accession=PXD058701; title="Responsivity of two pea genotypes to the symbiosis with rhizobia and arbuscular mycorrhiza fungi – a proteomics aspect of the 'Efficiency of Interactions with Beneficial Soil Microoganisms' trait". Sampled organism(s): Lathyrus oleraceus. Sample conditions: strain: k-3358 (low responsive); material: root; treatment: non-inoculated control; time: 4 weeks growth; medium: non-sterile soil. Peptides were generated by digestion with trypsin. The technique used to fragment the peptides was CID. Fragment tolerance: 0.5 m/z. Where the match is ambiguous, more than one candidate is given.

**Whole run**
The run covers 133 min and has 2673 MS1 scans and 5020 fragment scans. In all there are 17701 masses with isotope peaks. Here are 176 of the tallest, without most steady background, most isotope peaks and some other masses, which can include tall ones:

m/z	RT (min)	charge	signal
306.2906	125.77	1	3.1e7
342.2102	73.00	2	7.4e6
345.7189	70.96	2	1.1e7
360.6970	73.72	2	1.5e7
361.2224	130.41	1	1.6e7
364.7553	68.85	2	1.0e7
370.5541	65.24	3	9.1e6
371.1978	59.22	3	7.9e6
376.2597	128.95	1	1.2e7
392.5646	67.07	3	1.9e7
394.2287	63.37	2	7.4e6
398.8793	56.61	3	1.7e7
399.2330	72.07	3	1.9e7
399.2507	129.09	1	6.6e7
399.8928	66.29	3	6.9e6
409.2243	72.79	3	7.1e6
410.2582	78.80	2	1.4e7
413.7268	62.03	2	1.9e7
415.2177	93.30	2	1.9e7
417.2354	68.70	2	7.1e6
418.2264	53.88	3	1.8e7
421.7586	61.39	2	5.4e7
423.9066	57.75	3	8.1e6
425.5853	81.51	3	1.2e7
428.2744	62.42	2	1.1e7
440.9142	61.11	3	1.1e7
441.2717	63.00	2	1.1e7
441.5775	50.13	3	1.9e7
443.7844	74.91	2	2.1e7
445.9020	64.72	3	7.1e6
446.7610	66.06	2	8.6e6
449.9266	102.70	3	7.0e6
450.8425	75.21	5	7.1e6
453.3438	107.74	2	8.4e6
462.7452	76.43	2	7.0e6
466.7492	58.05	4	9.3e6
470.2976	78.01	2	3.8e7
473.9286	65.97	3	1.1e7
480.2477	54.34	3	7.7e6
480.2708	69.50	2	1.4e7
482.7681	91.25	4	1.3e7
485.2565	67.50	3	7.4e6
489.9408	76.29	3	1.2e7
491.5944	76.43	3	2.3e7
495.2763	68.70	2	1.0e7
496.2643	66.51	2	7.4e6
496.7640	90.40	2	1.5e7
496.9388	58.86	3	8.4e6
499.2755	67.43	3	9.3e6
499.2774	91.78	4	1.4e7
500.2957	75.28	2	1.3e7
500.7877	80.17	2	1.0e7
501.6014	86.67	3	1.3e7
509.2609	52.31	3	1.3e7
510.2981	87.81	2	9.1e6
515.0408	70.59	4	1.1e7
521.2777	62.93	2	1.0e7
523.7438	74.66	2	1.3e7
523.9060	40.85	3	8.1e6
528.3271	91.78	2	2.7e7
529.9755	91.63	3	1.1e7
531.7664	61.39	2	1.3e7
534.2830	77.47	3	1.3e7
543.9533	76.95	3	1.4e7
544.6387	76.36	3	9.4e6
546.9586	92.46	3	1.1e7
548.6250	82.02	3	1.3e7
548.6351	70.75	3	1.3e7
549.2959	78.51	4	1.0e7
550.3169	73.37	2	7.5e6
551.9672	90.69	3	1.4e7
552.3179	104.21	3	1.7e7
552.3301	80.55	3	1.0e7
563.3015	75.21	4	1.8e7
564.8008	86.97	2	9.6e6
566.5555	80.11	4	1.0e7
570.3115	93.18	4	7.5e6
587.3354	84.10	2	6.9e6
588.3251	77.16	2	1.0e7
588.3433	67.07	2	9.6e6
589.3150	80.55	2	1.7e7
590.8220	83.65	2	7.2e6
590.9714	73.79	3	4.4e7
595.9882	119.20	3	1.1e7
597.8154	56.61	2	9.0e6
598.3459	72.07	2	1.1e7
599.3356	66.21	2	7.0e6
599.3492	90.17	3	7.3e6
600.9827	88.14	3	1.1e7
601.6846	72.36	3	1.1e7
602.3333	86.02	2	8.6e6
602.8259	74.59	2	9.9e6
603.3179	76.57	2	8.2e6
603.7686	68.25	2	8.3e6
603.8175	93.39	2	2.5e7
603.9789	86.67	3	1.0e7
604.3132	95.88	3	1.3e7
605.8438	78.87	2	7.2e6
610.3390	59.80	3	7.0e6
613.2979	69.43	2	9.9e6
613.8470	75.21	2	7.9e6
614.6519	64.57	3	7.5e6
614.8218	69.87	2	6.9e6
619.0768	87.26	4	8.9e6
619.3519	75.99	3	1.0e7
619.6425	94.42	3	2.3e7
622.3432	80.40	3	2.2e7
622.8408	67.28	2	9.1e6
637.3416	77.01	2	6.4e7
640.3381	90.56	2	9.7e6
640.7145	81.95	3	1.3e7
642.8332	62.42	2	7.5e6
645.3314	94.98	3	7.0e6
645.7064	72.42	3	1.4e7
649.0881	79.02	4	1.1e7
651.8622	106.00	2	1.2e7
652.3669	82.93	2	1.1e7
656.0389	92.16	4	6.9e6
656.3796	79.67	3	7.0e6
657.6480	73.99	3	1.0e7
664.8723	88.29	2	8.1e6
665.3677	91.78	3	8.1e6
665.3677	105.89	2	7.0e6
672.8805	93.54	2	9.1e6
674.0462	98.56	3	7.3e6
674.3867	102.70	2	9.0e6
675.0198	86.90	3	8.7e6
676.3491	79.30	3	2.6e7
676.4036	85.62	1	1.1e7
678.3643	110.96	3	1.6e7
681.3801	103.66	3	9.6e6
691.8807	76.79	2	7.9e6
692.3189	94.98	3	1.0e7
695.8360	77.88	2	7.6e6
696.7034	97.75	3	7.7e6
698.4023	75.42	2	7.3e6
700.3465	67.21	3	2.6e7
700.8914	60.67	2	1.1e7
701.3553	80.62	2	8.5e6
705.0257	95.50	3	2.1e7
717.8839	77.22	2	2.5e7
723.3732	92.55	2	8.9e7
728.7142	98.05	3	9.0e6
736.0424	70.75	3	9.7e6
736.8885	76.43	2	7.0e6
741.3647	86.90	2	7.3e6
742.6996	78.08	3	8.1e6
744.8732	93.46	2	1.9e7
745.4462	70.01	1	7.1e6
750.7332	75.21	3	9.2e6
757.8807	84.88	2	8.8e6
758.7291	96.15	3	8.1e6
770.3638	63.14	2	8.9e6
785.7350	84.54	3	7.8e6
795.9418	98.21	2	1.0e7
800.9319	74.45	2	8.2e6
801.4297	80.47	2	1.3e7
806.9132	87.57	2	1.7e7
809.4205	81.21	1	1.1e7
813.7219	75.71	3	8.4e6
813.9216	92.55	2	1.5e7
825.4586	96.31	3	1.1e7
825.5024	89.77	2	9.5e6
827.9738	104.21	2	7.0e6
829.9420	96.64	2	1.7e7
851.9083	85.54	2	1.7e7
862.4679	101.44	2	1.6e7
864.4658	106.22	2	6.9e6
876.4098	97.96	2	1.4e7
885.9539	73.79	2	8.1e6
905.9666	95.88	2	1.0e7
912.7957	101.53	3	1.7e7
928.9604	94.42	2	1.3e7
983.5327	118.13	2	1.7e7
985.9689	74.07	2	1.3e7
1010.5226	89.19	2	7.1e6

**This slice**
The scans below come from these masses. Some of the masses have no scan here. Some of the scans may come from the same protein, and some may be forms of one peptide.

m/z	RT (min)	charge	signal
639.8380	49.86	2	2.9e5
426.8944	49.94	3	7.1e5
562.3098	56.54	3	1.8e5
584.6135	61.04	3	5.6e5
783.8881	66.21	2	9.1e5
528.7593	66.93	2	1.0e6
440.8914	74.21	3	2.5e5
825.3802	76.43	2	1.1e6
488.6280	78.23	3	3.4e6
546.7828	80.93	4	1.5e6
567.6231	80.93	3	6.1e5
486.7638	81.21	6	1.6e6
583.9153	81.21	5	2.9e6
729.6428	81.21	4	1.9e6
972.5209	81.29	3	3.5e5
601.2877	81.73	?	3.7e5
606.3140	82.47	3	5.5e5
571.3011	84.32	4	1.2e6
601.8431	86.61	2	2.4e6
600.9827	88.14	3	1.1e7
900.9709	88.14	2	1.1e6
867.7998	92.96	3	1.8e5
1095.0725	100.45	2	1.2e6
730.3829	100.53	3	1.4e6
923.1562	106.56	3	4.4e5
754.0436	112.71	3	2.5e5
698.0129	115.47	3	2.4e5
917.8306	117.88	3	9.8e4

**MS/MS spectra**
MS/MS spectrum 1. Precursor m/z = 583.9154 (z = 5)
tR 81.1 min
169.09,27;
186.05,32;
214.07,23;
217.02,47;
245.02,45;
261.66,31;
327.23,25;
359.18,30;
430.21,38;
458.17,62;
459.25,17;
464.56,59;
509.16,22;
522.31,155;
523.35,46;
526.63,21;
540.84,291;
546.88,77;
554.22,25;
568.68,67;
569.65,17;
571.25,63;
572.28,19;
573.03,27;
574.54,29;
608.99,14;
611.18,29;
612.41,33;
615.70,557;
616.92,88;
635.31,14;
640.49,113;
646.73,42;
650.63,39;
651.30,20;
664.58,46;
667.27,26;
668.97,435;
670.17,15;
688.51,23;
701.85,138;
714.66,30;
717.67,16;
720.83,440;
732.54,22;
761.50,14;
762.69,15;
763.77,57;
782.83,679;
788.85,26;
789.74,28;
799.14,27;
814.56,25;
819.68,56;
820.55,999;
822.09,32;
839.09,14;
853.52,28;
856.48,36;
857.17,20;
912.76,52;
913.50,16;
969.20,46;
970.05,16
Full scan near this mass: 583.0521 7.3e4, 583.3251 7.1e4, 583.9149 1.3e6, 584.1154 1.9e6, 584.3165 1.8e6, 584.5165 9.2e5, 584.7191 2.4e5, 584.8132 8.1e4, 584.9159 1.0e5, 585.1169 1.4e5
Likeliest peptide: IMNVIGEPIDEKGELKTEHFLPIHR
Conf.: very strong
Explained peaks: 522.31 [y4]; 635.31 [y5]; 788.85 [y13 2+]; 720.83 [y18 3+]; 782.83 [y20 3+]; 245.02 [b2]; 359.18 [b3]; 458.17 [b4]; 571.25 [b5]; 554.22 [b5-NH3]; 217.02 [a2]; 430.21 [a4]; 459.25 [b4 13C]; 523.35 [y4 13C]; 572.28 [b5 13C]

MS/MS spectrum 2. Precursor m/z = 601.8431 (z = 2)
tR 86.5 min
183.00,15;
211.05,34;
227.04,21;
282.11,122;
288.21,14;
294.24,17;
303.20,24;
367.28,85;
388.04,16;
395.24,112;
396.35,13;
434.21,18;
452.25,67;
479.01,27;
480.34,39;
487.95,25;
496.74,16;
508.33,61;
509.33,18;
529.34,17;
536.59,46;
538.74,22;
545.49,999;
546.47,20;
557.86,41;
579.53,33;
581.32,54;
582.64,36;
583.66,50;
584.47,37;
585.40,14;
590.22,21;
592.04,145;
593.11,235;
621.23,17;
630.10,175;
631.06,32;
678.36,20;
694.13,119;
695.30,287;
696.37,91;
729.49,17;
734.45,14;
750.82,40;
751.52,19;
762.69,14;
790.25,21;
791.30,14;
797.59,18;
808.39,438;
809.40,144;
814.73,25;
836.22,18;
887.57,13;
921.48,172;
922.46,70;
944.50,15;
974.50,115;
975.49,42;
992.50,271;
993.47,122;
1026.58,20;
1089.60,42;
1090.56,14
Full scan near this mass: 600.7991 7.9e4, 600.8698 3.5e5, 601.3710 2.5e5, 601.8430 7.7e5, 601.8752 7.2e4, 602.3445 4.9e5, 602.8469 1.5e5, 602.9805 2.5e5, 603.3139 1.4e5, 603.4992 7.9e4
Likeliest peptide: LPALLNEGTFK
Conf.: very strong
Explained peaks: 452.25 [y4]; 581.32 [y5]; 695.30 [y6]; 808.39 [y7]; 921.48 [y8]; 992.50 [y9]; 1089.60 [y10]; 545.49 [y10 2+]; 211.05 [b2]; 282.11 [b3]; 508.33 [b5]; 678.36 [y6-NH3]; 974.50 [y9-H2O]; 367.28 [a4]; 480.34 [a5]; 395.24 [y3 or b4]; 593.11 [parent-H2O 2+]; 509.33 [b5 13C]; 696.37 [y6 13C]; 809.40 [y7 13C]; 922.46 [y8 13C]; 993.47 [y9 13C]; 1090.56 [y10 13C]

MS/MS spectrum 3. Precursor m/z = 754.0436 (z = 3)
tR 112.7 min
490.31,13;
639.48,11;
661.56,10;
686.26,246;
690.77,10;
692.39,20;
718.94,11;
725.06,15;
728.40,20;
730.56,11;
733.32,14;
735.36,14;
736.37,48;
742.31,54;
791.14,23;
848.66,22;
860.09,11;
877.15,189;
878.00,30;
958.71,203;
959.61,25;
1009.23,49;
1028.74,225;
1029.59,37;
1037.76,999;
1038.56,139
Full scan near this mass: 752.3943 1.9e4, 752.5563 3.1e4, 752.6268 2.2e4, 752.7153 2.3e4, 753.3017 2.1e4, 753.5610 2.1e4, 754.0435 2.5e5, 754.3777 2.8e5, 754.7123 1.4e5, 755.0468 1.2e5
Likeliest peptide: SVGTYGDAEVEAIQKFAEAFK
Conf.: strong
Explained peaks: 791.14 [y14 2+]; 877.15 [y16 2+]; 958.71 [y17 2+]; 1009.23 [y18 2+]; 1037.76 [y19 2+]; 1028.74 [y19-H2O 2+]; 686.26 [y19-H2O 3+]

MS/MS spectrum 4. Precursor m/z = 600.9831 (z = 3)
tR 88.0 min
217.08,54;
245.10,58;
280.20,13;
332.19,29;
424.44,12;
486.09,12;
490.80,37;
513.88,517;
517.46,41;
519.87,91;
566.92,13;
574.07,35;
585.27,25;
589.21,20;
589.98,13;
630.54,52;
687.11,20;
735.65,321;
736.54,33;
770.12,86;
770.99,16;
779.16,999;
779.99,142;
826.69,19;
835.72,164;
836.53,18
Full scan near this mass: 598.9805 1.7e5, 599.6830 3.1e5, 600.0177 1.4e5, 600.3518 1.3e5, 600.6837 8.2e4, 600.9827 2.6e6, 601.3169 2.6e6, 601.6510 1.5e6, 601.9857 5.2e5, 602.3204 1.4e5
Likeliest peptide: MLSPLILGEAHYETAR
Conf.: very strong
Explained peaks: 517.46 [y9 2+]; 574.07 [y10 2+]; 630.54 [y11 2+]; 687.11 [y12 2+]; 735.65 [y13 2+]; 490.80 [y13 3+]; 779.16 [y14 2+]; 519.87 [y14 3+]; 835.72 [y15 2+]; 245.10 [b2]; 332.19 [b3]; 217.08 [a2]

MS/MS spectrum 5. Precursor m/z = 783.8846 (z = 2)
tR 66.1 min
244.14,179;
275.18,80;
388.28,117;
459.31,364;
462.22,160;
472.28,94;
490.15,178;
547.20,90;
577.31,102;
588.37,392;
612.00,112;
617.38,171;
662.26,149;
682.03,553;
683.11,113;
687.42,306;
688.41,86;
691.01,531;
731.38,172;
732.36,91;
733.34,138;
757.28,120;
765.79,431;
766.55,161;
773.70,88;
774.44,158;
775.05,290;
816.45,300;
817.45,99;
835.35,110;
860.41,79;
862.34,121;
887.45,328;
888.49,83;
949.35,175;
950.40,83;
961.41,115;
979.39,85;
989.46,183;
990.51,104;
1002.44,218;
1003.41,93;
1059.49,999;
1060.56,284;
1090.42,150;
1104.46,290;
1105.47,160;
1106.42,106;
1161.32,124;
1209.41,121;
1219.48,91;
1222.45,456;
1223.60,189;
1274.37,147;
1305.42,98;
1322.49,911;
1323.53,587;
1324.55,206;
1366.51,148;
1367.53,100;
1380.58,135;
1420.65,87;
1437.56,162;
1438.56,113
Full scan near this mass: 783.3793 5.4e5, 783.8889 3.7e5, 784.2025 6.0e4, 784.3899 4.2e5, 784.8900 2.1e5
Likeliest peptide: SVGTYGDAEVEAIQK
Conf.: very strong
Explained peaks: 275.18 [y2]; 388.28 [y3]; 459.31 [y4]; 588.37 [y5]; 687.42 [y6]; 816.45 [y7]; 887.45 [y8]; 1002.44 [y9]; 1059.49 [y10]; 1222.45 [y11]; 612.00 [y11 2+]; 1380.58 [y13]; 691.01 [y13 2+]; 244.14 [b3]; 979.39 [b10]; 1420.65 [b14]; 682.03 [y13-H2O 2+]; 490.15 [b5-H2O]; 547.20 [b6-H2O]; 662.26 [b7-H2O]; 733.34 [b8-H2O]; 862.34 [b9-H2O]; 961.41 [b10-H2O]; 1090.42 [b11-H2O]; 775.05 [parent-H2O 2+]; 688.41 [y6 13C]; 817.45 [y7 13C]; 888.49 [y8 13C]; 1003.41 [y9 13C]; 1060.56 [y10 13C]; 1223.60 [y11 13C]

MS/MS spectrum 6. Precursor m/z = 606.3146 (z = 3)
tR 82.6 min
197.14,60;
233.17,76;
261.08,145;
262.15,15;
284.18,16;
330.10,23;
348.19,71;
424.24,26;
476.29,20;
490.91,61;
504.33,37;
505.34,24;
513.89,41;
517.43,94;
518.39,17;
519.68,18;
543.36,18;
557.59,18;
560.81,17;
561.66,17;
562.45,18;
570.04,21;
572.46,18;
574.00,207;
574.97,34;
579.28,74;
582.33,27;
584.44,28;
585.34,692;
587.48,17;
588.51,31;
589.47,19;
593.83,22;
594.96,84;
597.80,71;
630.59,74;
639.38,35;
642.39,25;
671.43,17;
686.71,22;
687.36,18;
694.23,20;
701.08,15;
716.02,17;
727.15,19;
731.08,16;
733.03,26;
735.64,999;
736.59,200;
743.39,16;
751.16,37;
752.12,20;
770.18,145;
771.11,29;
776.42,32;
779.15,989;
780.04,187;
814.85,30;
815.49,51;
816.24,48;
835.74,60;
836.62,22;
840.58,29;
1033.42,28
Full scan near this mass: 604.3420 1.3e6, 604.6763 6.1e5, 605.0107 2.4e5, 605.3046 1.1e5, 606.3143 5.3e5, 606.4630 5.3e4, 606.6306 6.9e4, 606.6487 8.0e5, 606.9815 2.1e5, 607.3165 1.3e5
Relative to scan 4, the neutral mass is about 15.99 Da heavier. The peaks in common include that scan's y9 2+, y10 2+, y11 2+, y13 2+, y14 2+ and y15 2+. Moved by the same mass: that scan's b2 to 261.08, b3 to 348.19.
Likeliest peptide: M[Oxidation]LSPLILGEAHYETAR
Conf.: very strong
Explained peaks: 639.38 [y5]; 776.42 [y6]; 424.24 [y7 2+]; 1033.42 [y9]; 517.43 [y9 2+]; 574.00 [y10 2+]; 630.59 [y11 2+]; 735.64 [y13 2+]; 779.15 [y14 2+]; 835.74 [y15 2+]; 261.08 [b2]; 348.19 [b3]; 770.18 [y14-H2O 2+]; 233.17 [a2]

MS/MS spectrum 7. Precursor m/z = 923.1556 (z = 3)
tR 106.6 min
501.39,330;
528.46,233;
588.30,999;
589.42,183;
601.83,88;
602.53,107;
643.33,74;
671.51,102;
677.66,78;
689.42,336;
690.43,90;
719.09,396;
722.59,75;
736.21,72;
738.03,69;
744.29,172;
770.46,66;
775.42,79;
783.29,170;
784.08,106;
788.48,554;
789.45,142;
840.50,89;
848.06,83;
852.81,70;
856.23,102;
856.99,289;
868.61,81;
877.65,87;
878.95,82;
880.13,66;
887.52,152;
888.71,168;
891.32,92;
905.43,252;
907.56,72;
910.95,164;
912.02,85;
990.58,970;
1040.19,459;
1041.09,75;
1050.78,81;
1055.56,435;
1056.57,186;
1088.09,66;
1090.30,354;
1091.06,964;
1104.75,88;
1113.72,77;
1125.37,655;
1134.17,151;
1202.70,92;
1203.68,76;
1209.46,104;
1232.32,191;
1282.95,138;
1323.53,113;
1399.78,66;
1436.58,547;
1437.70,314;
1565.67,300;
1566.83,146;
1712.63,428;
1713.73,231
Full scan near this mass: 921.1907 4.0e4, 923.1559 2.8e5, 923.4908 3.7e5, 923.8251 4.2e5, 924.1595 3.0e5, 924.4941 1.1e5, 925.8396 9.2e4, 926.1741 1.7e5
Likeliest peptide: [Acetyl]-SAASSITAIHVENIEFPAVVTSPVTGK
Conf.: very strong
Explained peaks: 501.39 [y5]; 588.30 [y6]; 689.42 [y7]; 788.48 [y8]; 887.52 [y9]; 1055.56 [y11]; 528.46 [y11 2+]; 1202.70 [y12]; 601.83 [y12 2+]; 1209.46 [b12]; 1323.53 [b13]; 1436.58 [b14]; 719.09 [b14 2+]; 1565.67 [b15]; 783.29 [b15 2+]; 1712.63 [b16]; 856.99 [b16 2+]; 905.43 [b17 2+]; 990.58 [b19 2+]; 1040.19 [b20 2+]; 1091.06 [b21 2+]; 1134.17 [b22 2+]; 1232.32 [b24 2+]; 1282.95 [b25 2+]; 770.46 [y8-H2O]; 848.06 [b16-H2O 2+]; 589.42 [y6 13C]; 690.43 [y7 13C]; 789.45 [y8 13C]; 1056.57 [y11 13C]; 1203.68 [y12 13C]; 1437.70 [b14 13C]; 1566.83 [b15 13C]; 1713.73 [b16 13C]

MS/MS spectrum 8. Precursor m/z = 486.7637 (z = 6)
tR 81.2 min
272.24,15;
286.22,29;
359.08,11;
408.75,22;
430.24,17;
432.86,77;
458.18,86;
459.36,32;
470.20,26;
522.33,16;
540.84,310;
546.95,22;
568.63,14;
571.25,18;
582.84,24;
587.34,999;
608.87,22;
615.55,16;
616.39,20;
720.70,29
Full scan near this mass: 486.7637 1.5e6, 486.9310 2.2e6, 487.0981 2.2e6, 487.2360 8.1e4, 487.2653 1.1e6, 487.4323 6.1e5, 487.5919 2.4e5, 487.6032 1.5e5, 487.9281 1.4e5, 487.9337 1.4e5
Likeliest peptide: IMNVIGEPIDEKGELKTEHFLPIHR
Conf.: strong
Explained peaks: 458.18 [b4]; 459.36 [b4 13C]

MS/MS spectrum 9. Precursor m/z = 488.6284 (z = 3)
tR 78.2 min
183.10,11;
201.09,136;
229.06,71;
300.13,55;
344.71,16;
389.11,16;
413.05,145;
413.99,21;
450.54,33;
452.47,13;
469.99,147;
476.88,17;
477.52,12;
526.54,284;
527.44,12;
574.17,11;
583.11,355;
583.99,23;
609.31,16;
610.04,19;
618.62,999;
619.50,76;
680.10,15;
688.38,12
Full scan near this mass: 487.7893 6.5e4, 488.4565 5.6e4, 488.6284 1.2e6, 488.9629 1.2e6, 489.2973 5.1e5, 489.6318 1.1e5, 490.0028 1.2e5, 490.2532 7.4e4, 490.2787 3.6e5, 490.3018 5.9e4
Likeliest peptide: DLALILHGSQLKR
Conf.: strong
Explained peaks: 688.38 [y6]; 469.99 [y8 2+]; 526.54 [y9 2+]; 583.11 [y10 2+]; 618.62 [y11 2+]; 450.54 [y12 3+]; 229.06 [b2]; 300.13 [b3]; 201.09 [a2]

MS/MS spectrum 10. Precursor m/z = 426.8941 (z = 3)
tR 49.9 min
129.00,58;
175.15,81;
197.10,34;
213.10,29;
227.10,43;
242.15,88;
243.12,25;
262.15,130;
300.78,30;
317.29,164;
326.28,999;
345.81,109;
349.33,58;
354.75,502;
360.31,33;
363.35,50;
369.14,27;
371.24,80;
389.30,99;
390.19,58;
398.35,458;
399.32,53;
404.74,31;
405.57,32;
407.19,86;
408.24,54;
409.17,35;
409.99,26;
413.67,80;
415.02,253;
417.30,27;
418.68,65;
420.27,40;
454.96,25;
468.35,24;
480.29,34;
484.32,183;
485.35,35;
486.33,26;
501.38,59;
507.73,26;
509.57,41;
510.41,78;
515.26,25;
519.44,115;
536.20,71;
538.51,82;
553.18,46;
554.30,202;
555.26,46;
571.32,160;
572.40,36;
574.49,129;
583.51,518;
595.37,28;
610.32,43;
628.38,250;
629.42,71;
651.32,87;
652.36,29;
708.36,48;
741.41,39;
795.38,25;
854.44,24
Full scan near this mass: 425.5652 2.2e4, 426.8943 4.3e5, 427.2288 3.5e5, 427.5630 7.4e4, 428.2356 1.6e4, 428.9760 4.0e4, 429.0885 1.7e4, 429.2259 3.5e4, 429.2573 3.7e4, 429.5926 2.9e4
Likeliest peptide: IKELSGPEYSR
Conf.: very strong
Explained peaks: 175.15 [y1]; 262.15 [y2]; 554.30 [y4]; 651.32 [y5]; 326.28 [y5 2+]; 708.36 [y6]; 354.75 [y6 2+]; 795.38 [y7]; 398.35 [y7 2+]; 519.44 [y9 2+]; 583.51 [y10 2+]; 242.15 [b2]; 371.24 [b3]; 484.32 [b4]; 571.32 [b5]; 628.38 [b6]; 363.35 [b7 2+]; 854.44 [b8]; 407.19 [y3-H2O]; 317.29 [y5-H2O 2+]; 345.81 [y6-H2O 2+]; 574.49 [y10-H2O 2+]; 610.32 [b6-H2O]; 389.30 [y7-H2O 2+ or y10 3+]; 485.35 [b4 13C]; 555.26 [y4 13C]; 572.40 [b5 13C]; 629.42 [b6 13C]; 652.36 [y5 13C]

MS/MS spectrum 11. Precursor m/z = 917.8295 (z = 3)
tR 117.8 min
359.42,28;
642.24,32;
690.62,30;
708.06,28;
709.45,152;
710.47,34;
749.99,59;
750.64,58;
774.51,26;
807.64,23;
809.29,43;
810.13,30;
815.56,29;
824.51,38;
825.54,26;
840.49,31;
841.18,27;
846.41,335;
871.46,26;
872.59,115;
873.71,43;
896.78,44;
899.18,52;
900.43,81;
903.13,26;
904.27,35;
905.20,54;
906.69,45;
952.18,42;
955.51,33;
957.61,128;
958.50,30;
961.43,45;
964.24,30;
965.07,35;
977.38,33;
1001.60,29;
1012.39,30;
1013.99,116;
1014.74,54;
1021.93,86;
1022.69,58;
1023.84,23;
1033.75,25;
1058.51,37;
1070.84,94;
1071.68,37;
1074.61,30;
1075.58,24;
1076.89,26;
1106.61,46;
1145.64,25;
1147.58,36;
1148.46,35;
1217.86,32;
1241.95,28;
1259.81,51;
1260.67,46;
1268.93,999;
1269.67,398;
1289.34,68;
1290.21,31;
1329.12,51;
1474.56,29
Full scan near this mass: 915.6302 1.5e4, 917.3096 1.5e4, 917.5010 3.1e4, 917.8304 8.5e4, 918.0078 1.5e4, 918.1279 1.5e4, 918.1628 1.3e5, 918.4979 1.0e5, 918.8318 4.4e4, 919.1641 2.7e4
Likeliest peptide: SQPDLAILAVNTFVKDSQDPNPLIR
Conf.: strong
Explained peaks: 709.45 [y6]; 824.51 [y7]; 815.56 [y14 2+]; 872.59 [y15 2+]; 957.61 [y17 2+]; 1013.99 [y18 2+]; 1268.93 [y23 2+]; 846.41 [y23 3+]; 900.43 [b17 2+]; 1021.93 [b19 2+]; 1289.34 [b24 2+]; 1070.84 [y19 2+ or b20 2+]; 710.47 [y6 13C]; 825.54 [y7 13C]

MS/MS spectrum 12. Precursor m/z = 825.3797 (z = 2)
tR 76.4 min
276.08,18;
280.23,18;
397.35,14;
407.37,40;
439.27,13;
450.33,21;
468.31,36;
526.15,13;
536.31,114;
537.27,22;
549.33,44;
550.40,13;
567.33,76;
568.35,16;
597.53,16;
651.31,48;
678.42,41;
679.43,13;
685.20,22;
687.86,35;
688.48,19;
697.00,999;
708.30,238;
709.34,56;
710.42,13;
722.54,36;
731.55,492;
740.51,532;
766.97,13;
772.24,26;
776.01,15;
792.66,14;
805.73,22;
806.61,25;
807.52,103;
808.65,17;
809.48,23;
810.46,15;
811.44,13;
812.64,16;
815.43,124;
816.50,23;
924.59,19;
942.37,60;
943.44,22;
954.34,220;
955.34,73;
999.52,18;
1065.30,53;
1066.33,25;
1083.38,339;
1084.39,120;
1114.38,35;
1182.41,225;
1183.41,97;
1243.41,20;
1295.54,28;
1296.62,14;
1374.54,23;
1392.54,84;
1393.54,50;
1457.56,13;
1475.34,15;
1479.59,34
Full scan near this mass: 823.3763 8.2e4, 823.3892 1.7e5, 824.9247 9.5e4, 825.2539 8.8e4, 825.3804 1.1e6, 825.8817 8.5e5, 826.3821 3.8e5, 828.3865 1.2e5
Likeliest peptide: VASPIVEMDGDEMTR
Conf.: very strong
Explained peaks: 407.37 [y3]; 536.31 [y4]; 651.31 [y5]; 708.30 [y6]; 954.34 [y8]; 1083.38 [y9]; 1182.41 [y10]; 1295.54 [y11]; 1392.54 [y12]; 697.00 [y12 2+]; 1479.59 [y13]; 740.51 [y13 2+]; 468.31 [b5]; 567.33 [b6]; 942.37 [b9]; 1114.38 [b11]; 1243.41 [b12]; 1065.30 [y9-H2O]; 731.55 [y13-H2O 2+]; 450.33 [b5-H2O]; 549.33 [b6-H2O]; 678.42 [b7-H2O]; 809.48 [b8-H2O]; 1457.56 [b14-H2O]; 537.27 [y4 13C]; 550.40 [b6-H2O 13C]; 568.35 [b6 13C]; 679.43 [b7-H2O 13C]; 709.34 [y6 13C]; 810.46 [b8-H2O 13C]; 943.44 [b9 13C]; 955.34 [y8 13C]; 1084.39 [y9 13C]; 1183.41 [y10 13C]; 1296.62 [y11 13C]; 1393.54 [y12 13C]

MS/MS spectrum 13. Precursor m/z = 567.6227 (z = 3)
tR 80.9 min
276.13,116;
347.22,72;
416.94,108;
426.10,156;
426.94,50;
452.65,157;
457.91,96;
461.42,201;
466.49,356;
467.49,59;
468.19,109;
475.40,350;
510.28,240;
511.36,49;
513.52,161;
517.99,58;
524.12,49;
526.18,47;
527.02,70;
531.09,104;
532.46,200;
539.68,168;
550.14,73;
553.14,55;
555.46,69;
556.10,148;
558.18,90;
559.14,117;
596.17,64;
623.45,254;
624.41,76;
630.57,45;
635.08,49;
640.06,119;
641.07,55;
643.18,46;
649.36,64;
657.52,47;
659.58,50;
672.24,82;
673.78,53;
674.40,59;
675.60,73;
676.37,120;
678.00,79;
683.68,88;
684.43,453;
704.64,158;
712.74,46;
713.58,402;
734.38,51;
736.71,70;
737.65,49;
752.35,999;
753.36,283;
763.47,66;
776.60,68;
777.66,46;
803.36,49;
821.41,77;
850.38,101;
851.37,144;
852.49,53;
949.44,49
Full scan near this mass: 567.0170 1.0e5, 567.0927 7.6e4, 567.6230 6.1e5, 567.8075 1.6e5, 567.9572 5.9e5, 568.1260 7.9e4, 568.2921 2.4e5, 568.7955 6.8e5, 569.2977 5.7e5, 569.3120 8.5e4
Likeliest peptide: FKFPENSVELYAEK
Conf.: very strong
Explained peaks: 347.22 [y3]; 510.28 [y4]; 623.45 [y5]; 752.35 [y6]; 851.37 [y7]; 640.06 [y11 2+]; 649.36 [b5]; 763.47 [b6]; 850.38 [b7]; 949.44 [b8]; 475.40 [b8 2+]; 539.68 [b9 2+]; 678.00 [b11 2+]; 734.38 [y6-H2O]; 466.49 [b8-H2O 2+]; 276.13 [y2 or b2]; 426.10 [y7 2+ or b7 2+]; 713.58 [b12 2+ or y12 2+]; 511.36 [y4 13C]; 624.41 [y5 13C]; 753.36 [y6 13C]; 852.49 [y7 13C]

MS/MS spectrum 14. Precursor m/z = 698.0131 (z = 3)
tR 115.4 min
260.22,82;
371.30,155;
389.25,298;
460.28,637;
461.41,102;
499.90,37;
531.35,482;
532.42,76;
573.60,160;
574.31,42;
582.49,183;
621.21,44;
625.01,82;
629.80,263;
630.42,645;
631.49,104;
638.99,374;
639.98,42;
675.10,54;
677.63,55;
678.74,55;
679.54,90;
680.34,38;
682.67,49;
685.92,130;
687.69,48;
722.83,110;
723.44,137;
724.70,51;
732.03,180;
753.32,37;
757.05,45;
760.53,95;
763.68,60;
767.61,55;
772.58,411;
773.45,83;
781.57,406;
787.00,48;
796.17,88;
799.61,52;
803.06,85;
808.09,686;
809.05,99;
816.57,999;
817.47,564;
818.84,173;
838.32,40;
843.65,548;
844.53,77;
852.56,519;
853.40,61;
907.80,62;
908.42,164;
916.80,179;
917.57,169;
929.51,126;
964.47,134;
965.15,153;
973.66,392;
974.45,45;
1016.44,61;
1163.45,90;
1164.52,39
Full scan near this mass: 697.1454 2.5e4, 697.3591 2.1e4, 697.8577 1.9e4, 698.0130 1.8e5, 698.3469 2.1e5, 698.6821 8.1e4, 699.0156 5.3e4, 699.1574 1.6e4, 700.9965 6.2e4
Likeliest peptide: EHYLNTEEFIDAVAAELK
Conf.: very strong
Explained peaks: 260.22 [y2]; 389.25 [y3]; 460.28 [y4]; 531.35 [y5]; 630.42 [y6]; 816.57 [y8]; 929.51 [y9]; 1016.44 [b8]; 1163.45 [b9]; 582.49 [b9 2+]; 638.99 [b10 2+]; 732.03 [b12 2+]; 781.57 [b13 2+]; 852.56 [b15 2+]; 916.80 [b16 2+]; 973.66 [b17 2+]; 371.30 [y3-H2O]; 629.80 [b10-H2O 2+]; 722.83 [b12-H2O 2+]; 772.58 [b13-H2O 2+]; 808.09 [b14-H2O 2+]; 843.65 [b15-H2O 2+]; 964.47 [b17-H2O 2+]; 461.41 [y4 13C]; 532.42 [y5 13C]; 631.49 [y6 13C]; 817.47 [y8 13C]; 1164.52 [b9 13C]

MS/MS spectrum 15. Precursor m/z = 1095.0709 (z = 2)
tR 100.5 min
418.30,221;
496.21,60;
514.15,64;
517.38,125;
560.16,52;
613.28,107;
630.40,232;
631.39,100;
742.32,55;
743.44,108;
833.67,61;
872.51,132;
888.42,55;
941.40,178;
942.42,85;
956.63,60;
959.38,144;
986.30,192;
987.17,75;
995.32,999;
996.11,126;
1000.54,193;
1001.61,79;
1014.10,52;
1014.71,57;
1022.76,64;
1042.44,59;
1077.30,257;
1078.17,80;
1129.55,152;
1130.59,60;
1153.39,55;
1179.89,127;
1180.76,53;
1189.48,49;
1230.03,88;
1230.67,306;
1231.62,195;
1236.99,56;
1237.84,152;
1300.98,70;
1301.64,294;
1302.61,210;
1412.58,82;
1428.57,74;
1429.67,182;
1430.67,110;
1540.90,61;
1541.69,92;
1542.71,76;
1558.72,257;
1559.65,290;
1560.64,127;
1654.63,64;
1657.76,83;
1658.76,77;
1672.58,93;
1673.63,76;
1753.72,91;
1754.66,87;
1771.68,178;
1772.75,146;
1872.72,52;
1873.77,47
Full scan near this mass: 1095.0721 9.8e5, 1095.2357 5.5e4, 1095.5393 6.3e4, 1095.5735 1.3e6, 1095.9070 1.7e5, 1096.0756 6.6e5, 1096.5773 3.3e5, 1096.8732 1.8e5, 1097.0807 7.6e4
Likeliest peptide: EAPSFVEQATEQEILVTGIK
Conf.: very strong
Explained peaks: 418.30 [y4]; 517.38 [y5]; 630.40 [y6]; 743.44 [y7]; 872.51 [y8]; 1000.54 [y9]; 1129.55 [y10]; 1230.67 [y11]; 1301.64 [y12]; 1429.67 [y13]; 1558.72 [y14]; 1657.76 [y15]; 995.32 [y18 2+]; 888.42 [b8]; 959.38 [b9]; 1189.48 [b11]; 1559.65 [b14]; 1771.68 [b16]; 1872.72 [b17]; 1540.90 [y14-H2O]; 514.15 [b5-H2O]; 613.28 [b6-H2O]; 742.32 [b7-H2O]; 941.40 [b9-H2O]; 1042.44 [b10-H2O]; 1428.57 [b13-H2O]; 1654.63 [b15-H2O]; 1753.72 [b16-H2O]; 1541.69 [b14-H2O or y14-NH3]; 1001.61 [y9 13C]; 1130.59 [y10 13C]; 1231.62 [y11 13C]; 1302.61 [y12 13C]; 1430.67 [y13 13C]; 1560.64 [b14 13C]; 1658.76 [y15 13C]; 1754.66 [b16-H2O 13C]; 1772.75 [b16 13C]; 1873.77 [b17 13C]

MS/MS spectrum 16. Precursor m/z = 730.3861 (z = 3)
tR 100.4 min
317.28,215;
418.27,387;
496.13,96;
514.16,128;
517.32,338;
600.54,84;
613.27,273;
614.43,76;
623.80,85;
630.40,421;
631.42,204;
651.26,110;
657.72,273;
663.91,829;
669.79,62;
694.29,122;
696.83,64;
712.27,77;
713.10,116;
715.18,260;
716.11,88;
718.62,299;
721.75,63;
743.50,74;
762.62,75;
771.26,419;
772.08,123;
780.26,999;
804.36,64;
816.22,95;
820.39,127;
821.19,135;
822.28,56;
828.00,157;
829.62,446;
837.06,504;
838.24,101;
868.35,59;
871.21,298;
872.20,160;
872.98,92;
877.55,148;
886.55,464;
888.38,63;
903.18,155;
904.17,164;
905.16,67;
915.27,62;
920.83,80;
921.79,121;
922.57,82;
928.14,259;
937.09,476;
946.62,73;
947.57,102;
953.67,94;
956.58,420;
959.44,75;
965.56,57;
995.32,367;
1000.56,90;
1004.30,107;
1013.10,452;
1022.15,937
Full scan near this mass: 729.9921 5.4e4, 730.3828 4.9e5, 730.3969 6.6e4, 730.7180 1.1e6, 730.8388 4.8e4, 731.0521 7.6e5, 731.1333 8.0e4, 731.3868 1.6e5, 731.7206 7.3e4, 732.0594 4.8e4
Same neutral mass as scan 15, at another charge and at about the same time. Shared peaks include that scan's b8, b9, y4, y5, y6, y7, y9 and y18 2+.
Likeliest peptide: EAPSFVEQATEQEILVTGIK
Conf.: very strong
Explained peaks: 317.28 [y3]; 418.27 [y4]; 517.32 [y5]; 630.40 [y6]; 743.50 [y7]; 1000.56 [y9]; 651.26 [y12 2+]; 829.62 [y15 2+]; 903.18 [y16 2+]; 946.62 [y17 2+]; 995.32 [y18 2+]; 888.38 [b8]; 959.44 [b9]; 837.06 [b15 2+]; 886.55 [b16 2+]; 937.09 [b17 2+]; 965.56 [b18 2+]; 1022.15 [b19 2+]; 514.16 [b5-H2O]; 613.27 [b6-H2O]; 828.00 [b15-H2O 2+]; 877.55 [b16-H2O 2+]; 928.14 [b17-H2O 2+]; 956.58 [b18-H2O 2+]; 1013.10 [b19-H2O 2+]; 780.26 [b14 2+ or y14 2+]; 614.43 [b6-H2O 13C]; 631.42 [y6 13C]

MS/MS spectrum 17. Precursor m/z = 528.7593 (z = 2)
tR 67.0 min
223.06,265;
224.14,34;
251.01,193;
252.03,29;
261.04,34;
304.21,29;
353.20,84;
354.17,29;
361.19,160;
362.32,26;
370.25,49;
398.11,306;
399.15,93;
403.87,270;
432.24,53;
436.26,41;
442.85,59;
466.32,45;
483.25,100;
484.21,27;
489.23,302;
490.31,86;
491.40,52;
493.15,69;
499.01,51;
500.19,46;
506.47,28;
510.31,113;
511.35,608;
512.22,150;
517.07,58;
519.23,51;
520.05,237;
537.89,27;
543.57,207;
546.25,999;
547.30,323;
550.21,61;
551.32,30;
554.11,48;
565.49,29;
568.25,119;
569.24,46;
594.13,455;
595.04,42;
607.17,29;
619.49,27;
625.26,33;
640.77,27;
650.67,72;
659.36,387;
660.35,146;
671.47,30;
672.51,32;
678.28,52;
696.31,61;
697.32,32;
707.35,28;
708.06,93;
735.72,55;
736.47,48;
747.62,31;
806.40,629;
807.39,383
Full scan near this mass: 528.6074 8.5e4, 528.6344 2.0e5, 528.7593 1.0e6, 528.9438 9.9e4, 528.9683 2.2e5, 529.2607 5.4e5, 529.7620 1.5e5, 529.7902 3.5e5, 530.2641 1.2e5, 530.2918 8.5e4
Likeliest peptide: SYFLGGAGER
Conf.: very strong
Explained peaks: 304.21 [y2]; 361.19 [y3]; 432.24 [y4]; 489.23 [y5]; 546.25 [y6]; 659.36 [y7]; 806.40 [y8]; 403.87 [y8 2+]; 251.01 [b2]; 398.11 [b3]; 511.35 [b4]; 568.25 [b5]; 625.26 [b6]; 696.31 [b7]; 493.15 [b4-H2O]; 550.21 [b5-H2O]; 678.28 [b7-H2O]; 223.06 [a2]; 370.25 [a3]; 483.25 [a4]; 520.05 [parent-H2O 2+]; 362.32 [y3 13C]; 399.15 [b3 13C]; 490.31 [y5 13C]; 512.22 [b4 13C]; 547.30 [y6 13C]; 551.32 [b5-H2O 13C]; 569.24 [b5 13C]; 660.35 [y7 13C]; 697.32 [b7 13C]; 807.39 [y8 13C]

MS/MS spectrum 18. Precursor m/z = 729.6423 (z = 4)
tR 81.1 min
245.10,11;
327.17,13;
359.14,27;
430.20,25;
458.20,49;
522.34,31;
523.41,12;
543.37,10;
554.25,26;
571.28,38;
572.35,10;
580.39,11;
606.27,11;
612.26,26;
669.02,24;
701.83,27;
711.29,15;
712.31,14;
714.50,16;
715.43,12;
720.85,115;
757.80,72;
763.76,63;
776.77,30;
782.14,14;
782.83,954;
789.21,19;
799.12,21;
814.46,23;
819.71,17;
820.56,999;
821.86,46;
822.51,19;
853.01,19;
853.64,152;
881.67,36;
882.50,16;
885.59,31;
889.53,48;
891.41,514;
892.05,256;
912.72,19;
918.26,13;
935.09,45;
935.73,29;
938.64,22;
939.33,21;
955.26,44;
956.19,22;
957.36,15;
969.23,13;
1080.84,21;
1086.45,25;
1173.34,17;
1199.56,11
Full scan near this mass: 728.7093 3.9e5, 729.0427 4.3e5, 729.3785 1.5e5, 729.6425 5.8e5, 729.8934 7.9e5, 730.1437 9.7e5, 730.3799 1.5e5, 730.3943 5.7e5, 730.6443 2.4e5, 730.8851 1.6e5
The same neutral mass as scan 1, at another charge and at about the same time. The peaks in common include that scan's b3, b4, b5, y4, y18 3+ and y20 3+.
Likeliest peptide: IMNVIGEPIDEKGELKTEHFLPIHR
Conf.: very strong
Explained peaks: 522.34 [y4]; 720.85 [y18 3+]; 782.83 [y20 3+]; 891.41 [y23 3+]; 359.14 [b3]; 458.20 [b4]; 571.28 [b5]; 554.25 [b5-NH3]; 430.20 [a4]; 523.41 [y4 13C]; 572.35 [b5 13C]

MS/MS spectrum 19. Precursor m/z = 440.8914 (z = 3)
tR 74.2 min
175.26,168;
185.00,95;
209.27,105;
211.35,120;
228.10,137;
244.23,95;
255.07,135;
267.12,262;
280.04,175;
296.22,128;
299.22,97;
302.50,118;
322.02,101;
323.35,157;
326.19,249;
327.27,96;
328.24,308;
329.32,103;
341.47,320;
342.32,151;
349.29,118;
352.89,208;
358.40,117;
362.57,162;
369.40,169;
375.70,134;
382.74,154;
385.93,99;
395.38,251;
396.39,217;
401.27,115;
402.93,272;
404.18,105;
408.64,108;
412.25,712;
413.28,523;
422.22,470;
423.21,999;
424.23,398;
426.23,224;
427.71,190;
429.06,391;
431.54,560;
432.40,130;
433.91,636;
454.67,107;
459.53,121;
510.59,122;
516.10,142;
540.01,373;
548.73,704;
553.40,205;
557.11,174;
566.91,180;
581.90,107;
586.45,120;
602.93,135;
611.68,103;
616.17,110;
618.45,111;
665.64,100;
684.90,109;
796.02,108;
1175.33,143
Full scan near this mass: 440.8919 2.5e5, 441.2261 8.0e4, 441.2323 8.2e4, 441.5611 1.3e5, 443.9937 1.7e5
Likeliest peptide: none found

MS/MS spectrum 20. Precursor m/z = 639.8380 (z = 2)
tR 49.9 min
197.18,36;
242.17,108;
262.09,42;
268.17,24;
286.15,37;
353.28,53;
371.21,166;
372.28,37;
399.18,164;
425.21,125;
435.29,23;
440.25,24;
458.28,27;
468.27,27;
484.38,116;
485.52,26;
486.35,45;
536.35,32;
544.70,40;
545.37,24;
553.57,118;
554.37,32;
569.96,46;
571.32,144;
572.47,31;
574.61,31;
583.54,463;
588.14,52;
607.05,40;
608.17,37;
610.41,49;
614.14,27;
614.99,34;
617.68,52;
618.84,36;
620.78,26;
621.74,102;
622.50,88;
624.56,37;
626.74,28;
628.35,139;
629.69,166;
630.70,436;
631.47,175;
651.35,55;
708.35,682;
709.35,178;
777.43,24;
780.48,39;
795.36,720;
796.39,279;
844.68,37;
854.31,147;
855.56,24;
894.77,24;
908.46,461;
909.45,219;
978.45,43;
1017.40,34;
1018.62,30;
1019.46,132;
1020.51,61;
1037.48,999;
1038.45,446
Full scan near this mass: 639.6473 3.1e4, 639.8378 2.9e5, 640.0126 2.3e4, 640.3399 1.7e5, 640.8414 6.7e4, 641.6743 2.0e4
Same neutral mass as scan 10, in a different charge state and at about the same time. Shared peaks include scan 10's b5, b6, b8, y2, y5, y6, y7 and y10 2+.
Likeliest peptide: IKELSGPEYSR
Conf.: very strong
Explained peaks: 262.09 [y2]; 425.21 [y3]; 651.35 [y5]; 708.35 [y6]; 795.36 [y7]; 908.46 [y8]; 1037.48 [y9]; 583.54 [y10 2+]; 242.17 [b2]; 371.21 [b3]; 484.38 [b4]; 571.32 [b5]; 628.35 [b6]; 854.31 [b8]; 1017.40 [b9]; 777.43 [y7-H2O]; 1019.46 [y9-H2O]; 353.28 [b3-H2O]; 610.41 [b6-H2O]; 630.70 [parent-H2O 2+]; 372.28 [b3 13C]; 485.52 [b4 13C]; 572.47 [b5 13C]; 709.35 [y6 13C]; 796.39 [y7 13C]; 909.45 [y8 13C]; 1038.45 [y9 13C]

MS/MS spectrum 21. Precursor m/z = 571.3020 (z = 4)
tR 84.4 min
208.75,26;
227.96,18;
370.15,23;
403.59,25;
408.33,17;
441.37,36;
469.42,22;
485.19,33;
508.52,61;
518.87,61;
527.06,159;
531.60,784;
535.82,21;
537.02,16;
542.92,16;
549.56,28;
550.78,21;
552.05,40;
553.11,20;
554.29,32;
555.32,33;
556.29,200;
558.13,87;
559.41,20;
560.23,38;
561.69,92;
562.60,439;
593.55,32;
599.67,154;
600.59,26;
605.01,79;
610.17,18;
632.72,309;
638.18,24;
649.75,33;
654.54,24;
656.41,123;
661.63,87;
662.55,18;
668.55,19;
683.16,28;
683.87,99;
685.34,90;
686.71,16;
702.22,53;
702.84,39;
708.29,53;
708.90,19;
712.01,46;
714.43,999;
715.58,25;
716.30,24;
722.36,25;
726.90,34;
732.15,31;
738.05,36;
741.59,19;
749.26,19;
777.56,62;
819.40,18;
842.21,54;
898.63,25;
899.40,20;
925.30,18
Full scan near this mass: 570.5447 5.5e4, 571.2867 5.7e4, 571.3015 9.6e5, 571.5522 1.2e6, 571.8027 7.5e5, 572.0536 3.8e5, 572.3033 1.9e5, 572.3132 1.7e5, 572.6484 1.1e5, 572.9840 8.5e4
Likeliest peptide: AASSAVLETMIGEHAVSPDLKR
Conf.: very strong
Explained peaks: 531.60 [y4]; 605.01 [y11 2+]; 661.63 [y12 2+]; 726.90 [y13 2+]; 777.56 [y14 2+]; 842.21 [y15 2+]; 561.69 [y15 3+]; 898.63 [y16 2+]; 599.67 [y16 3+]; 632.72 [y17 3+]; 656.41 [y18 3+]; 685.34 [y19 3+]; 714.43 [y20 3+]; 370.15 [b5-H2O]

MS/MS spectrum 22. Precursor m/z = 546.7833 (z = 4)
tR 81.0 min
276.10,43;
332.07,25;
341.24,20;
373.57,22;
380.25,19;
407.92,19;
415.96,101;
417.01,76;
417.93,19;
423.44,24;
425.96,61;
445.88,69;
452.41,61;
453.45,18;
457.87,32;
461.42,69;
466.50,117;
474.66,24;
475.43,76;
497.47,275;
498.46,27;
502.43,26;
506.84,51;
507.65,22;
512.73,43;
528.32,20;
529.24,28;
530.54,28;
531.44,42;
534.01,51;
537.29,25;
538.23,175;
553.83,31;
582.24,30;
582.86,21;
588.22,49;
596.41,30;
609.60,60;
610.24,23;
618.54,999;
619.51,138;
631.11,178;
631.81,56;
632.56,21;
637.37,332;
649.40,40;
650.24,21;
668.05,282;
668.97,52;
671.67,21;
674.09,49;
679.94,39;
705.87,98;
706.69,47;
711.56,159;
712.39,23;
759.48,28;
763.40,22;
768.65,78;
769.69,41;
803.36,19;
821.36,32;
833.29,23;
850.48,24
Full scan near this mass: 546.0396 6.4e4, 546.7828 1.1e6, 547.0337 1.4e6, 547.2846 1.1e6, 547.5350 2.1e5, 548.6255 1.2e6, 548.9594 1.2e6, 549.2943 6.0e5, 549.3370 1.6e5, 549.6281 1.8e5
Compared with scan 13, the neutral mass is about 483.26 Da heavier. Shared peaks include scan 13's b5, b6 and b7.
Likeliest peptide: FKFPENSVELYAEKVNNR
Conf.: very strong
Explained peaks: 415.96 [y7 2+]; 497.47 [y8 2+]; 618.54 [y10 2+]; 668.05 [y11 2+]; 711.56 [y12 2+]; 637.37 [y16 3+]; 276.10 [b2]; 649.40 [b5]; 763.40 [b6]; 850.48 [b7]; 631.11 [y16-H2O 3+ or b5-H2O]; 650.24 [b5 13C]

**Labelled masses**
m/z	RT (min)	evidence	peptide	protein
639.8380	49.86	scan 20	IKELSGPEYSR	Chalcone-flavonone isomerase family protein (A0A9D5ADT0)
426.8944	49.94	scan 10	IKELSGPEYSR	Chalcone-flavonone isomerase family protein (A0A9D5ADT0)
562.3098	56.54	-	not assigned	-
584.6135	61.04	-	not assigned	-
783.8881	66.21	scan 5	SVGTYGDAEVEAIQK	Chalcone-flavonone isomerase family protein (A0A9D5ADT0)
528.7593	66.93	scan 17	SYFLGGAGER	Chalcone-flavonone isomerase family protein (A0A9D5ADT0)
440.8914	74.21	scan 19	not assigned	-
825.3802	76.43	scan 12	VASPIVEMDGDEMTR	Isocitrate dehydrogenase [NADP] (A0A9D4YBP9)
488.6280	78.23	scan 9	DLALILHGSQLKR	Isocitrate dehydrogenase [NADP] (A0A9D4YBP9)
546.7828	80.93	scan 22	FKFPENSVELYAEKVNNR	40S ribosomal protein S3-3 (A0A9D4WB80)
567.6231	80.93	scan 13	FKFPENSVELYAEK	40S ribosomal protein S3-3 (A0A9D4WB80)
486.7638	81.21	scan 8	IMNVIGEPIDEKGELKTEHFLPIHR	ATP synthase subunit beta (A0A9D4WEE2)
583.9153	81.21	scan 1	IMNVIGEPIDEKGELKTEHFLPIHR	ATP synthase subunit beta (A0A9D4WEE2)
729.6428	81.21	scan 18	IMNVIGEPIDEKGELKTEHFLPIHR	ATP synthase subunit beta (A0A9D4WEE2)
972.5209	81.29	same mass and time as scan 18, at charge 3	IMNVIGEPIDEKGELKTEHFLPIHR	ATP synthase subunit beta (A0A9D4WEE2)
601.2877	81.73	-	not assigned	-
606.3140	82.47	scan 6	M[Oxidation]LSPLILGEAHYETAR	ATP synthase subunit beta (A0A9D4WEE2)
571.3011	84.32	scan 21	AASSAVLETMIGEHAVSPDLKR	Chalcone-flavonone isomerase family protein (A0A9D5ADT0)
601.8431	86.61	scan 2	LPALLNEGTFK	Chalcone-flavonone isomerase family protein (A0A9D5ADT0)
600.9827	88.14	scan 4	MLSPLILGEAHYETAR	ATP synthase subunit beta (A0A9D4WEE2)
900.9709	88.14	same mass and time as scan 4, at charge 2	MLSPLILGEAHYETAR	ATP synthase subunit beta (A0A9D4WEE2)
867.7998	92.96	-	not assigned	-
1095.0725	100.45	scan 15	EAPSFVEQATEQEILVTGIK	ATP synthase subunit beta (A0A9D4WEE2)
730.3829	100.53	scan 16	EAPSFVEQATEQEILVTGIK	ATP synthase subunit beta (A0A9D4WEE2)
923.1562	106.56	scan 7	[Acetyl]-SAASSITAIHVENIEFPAVVTSPVTGK	Chalcone-flavonone isomerase family protein (A0A9D5ADT0)
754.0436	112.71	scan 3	SVGTYGDAEVEAIQKFAEAFK	Chalcone-flavonone isomerase family protein (A0A9D5ADT0)
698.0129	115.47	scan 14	EHYLNTEEFIDAVAAELK	Isocitrate dehydrogenase [NADP] (A0A9D4YBP9)
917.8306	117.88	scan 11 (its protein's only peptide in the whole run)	SQPDLAILAVNTFVKDSQDPNPLIR	Beta-adaptin-like protein (A0A9D4VQP4) (rests on one peptide)

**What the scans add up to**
- Scans 1, 4, 6, 8, 15, 16 and 18: 3 peptides of ATP synthase subunit beta (KIW84_065960, A0A9D4WEE2). These scans cover residues 183-227 and 448-463 of its 573 residues.
- Scans 2, 3, 5, 7, 10, 17, 20 and 21: 7 peptides of Chalcone-flavonone isomerase family protein (KIW84_066406, A0A9D5ADT0). These scans cover residues 2-38, 100-110, 122-142, 184-205 and 211-221 of its 224 residues.
- Scans 9, 12 and 14: 3 peptides of Isocitrate dehydrogenase [NADP] (KIW84_021451, A0A9D4YBP9). These scans cover residues 8-22 and 377-407 of its 412 residues.
- Scans 13 and 22: 2 peptides of 40S ribosomal protein S3-3 (KIW84_063434, A0A9D4WB80). These scans cover residues 77-94 of its 244 residues.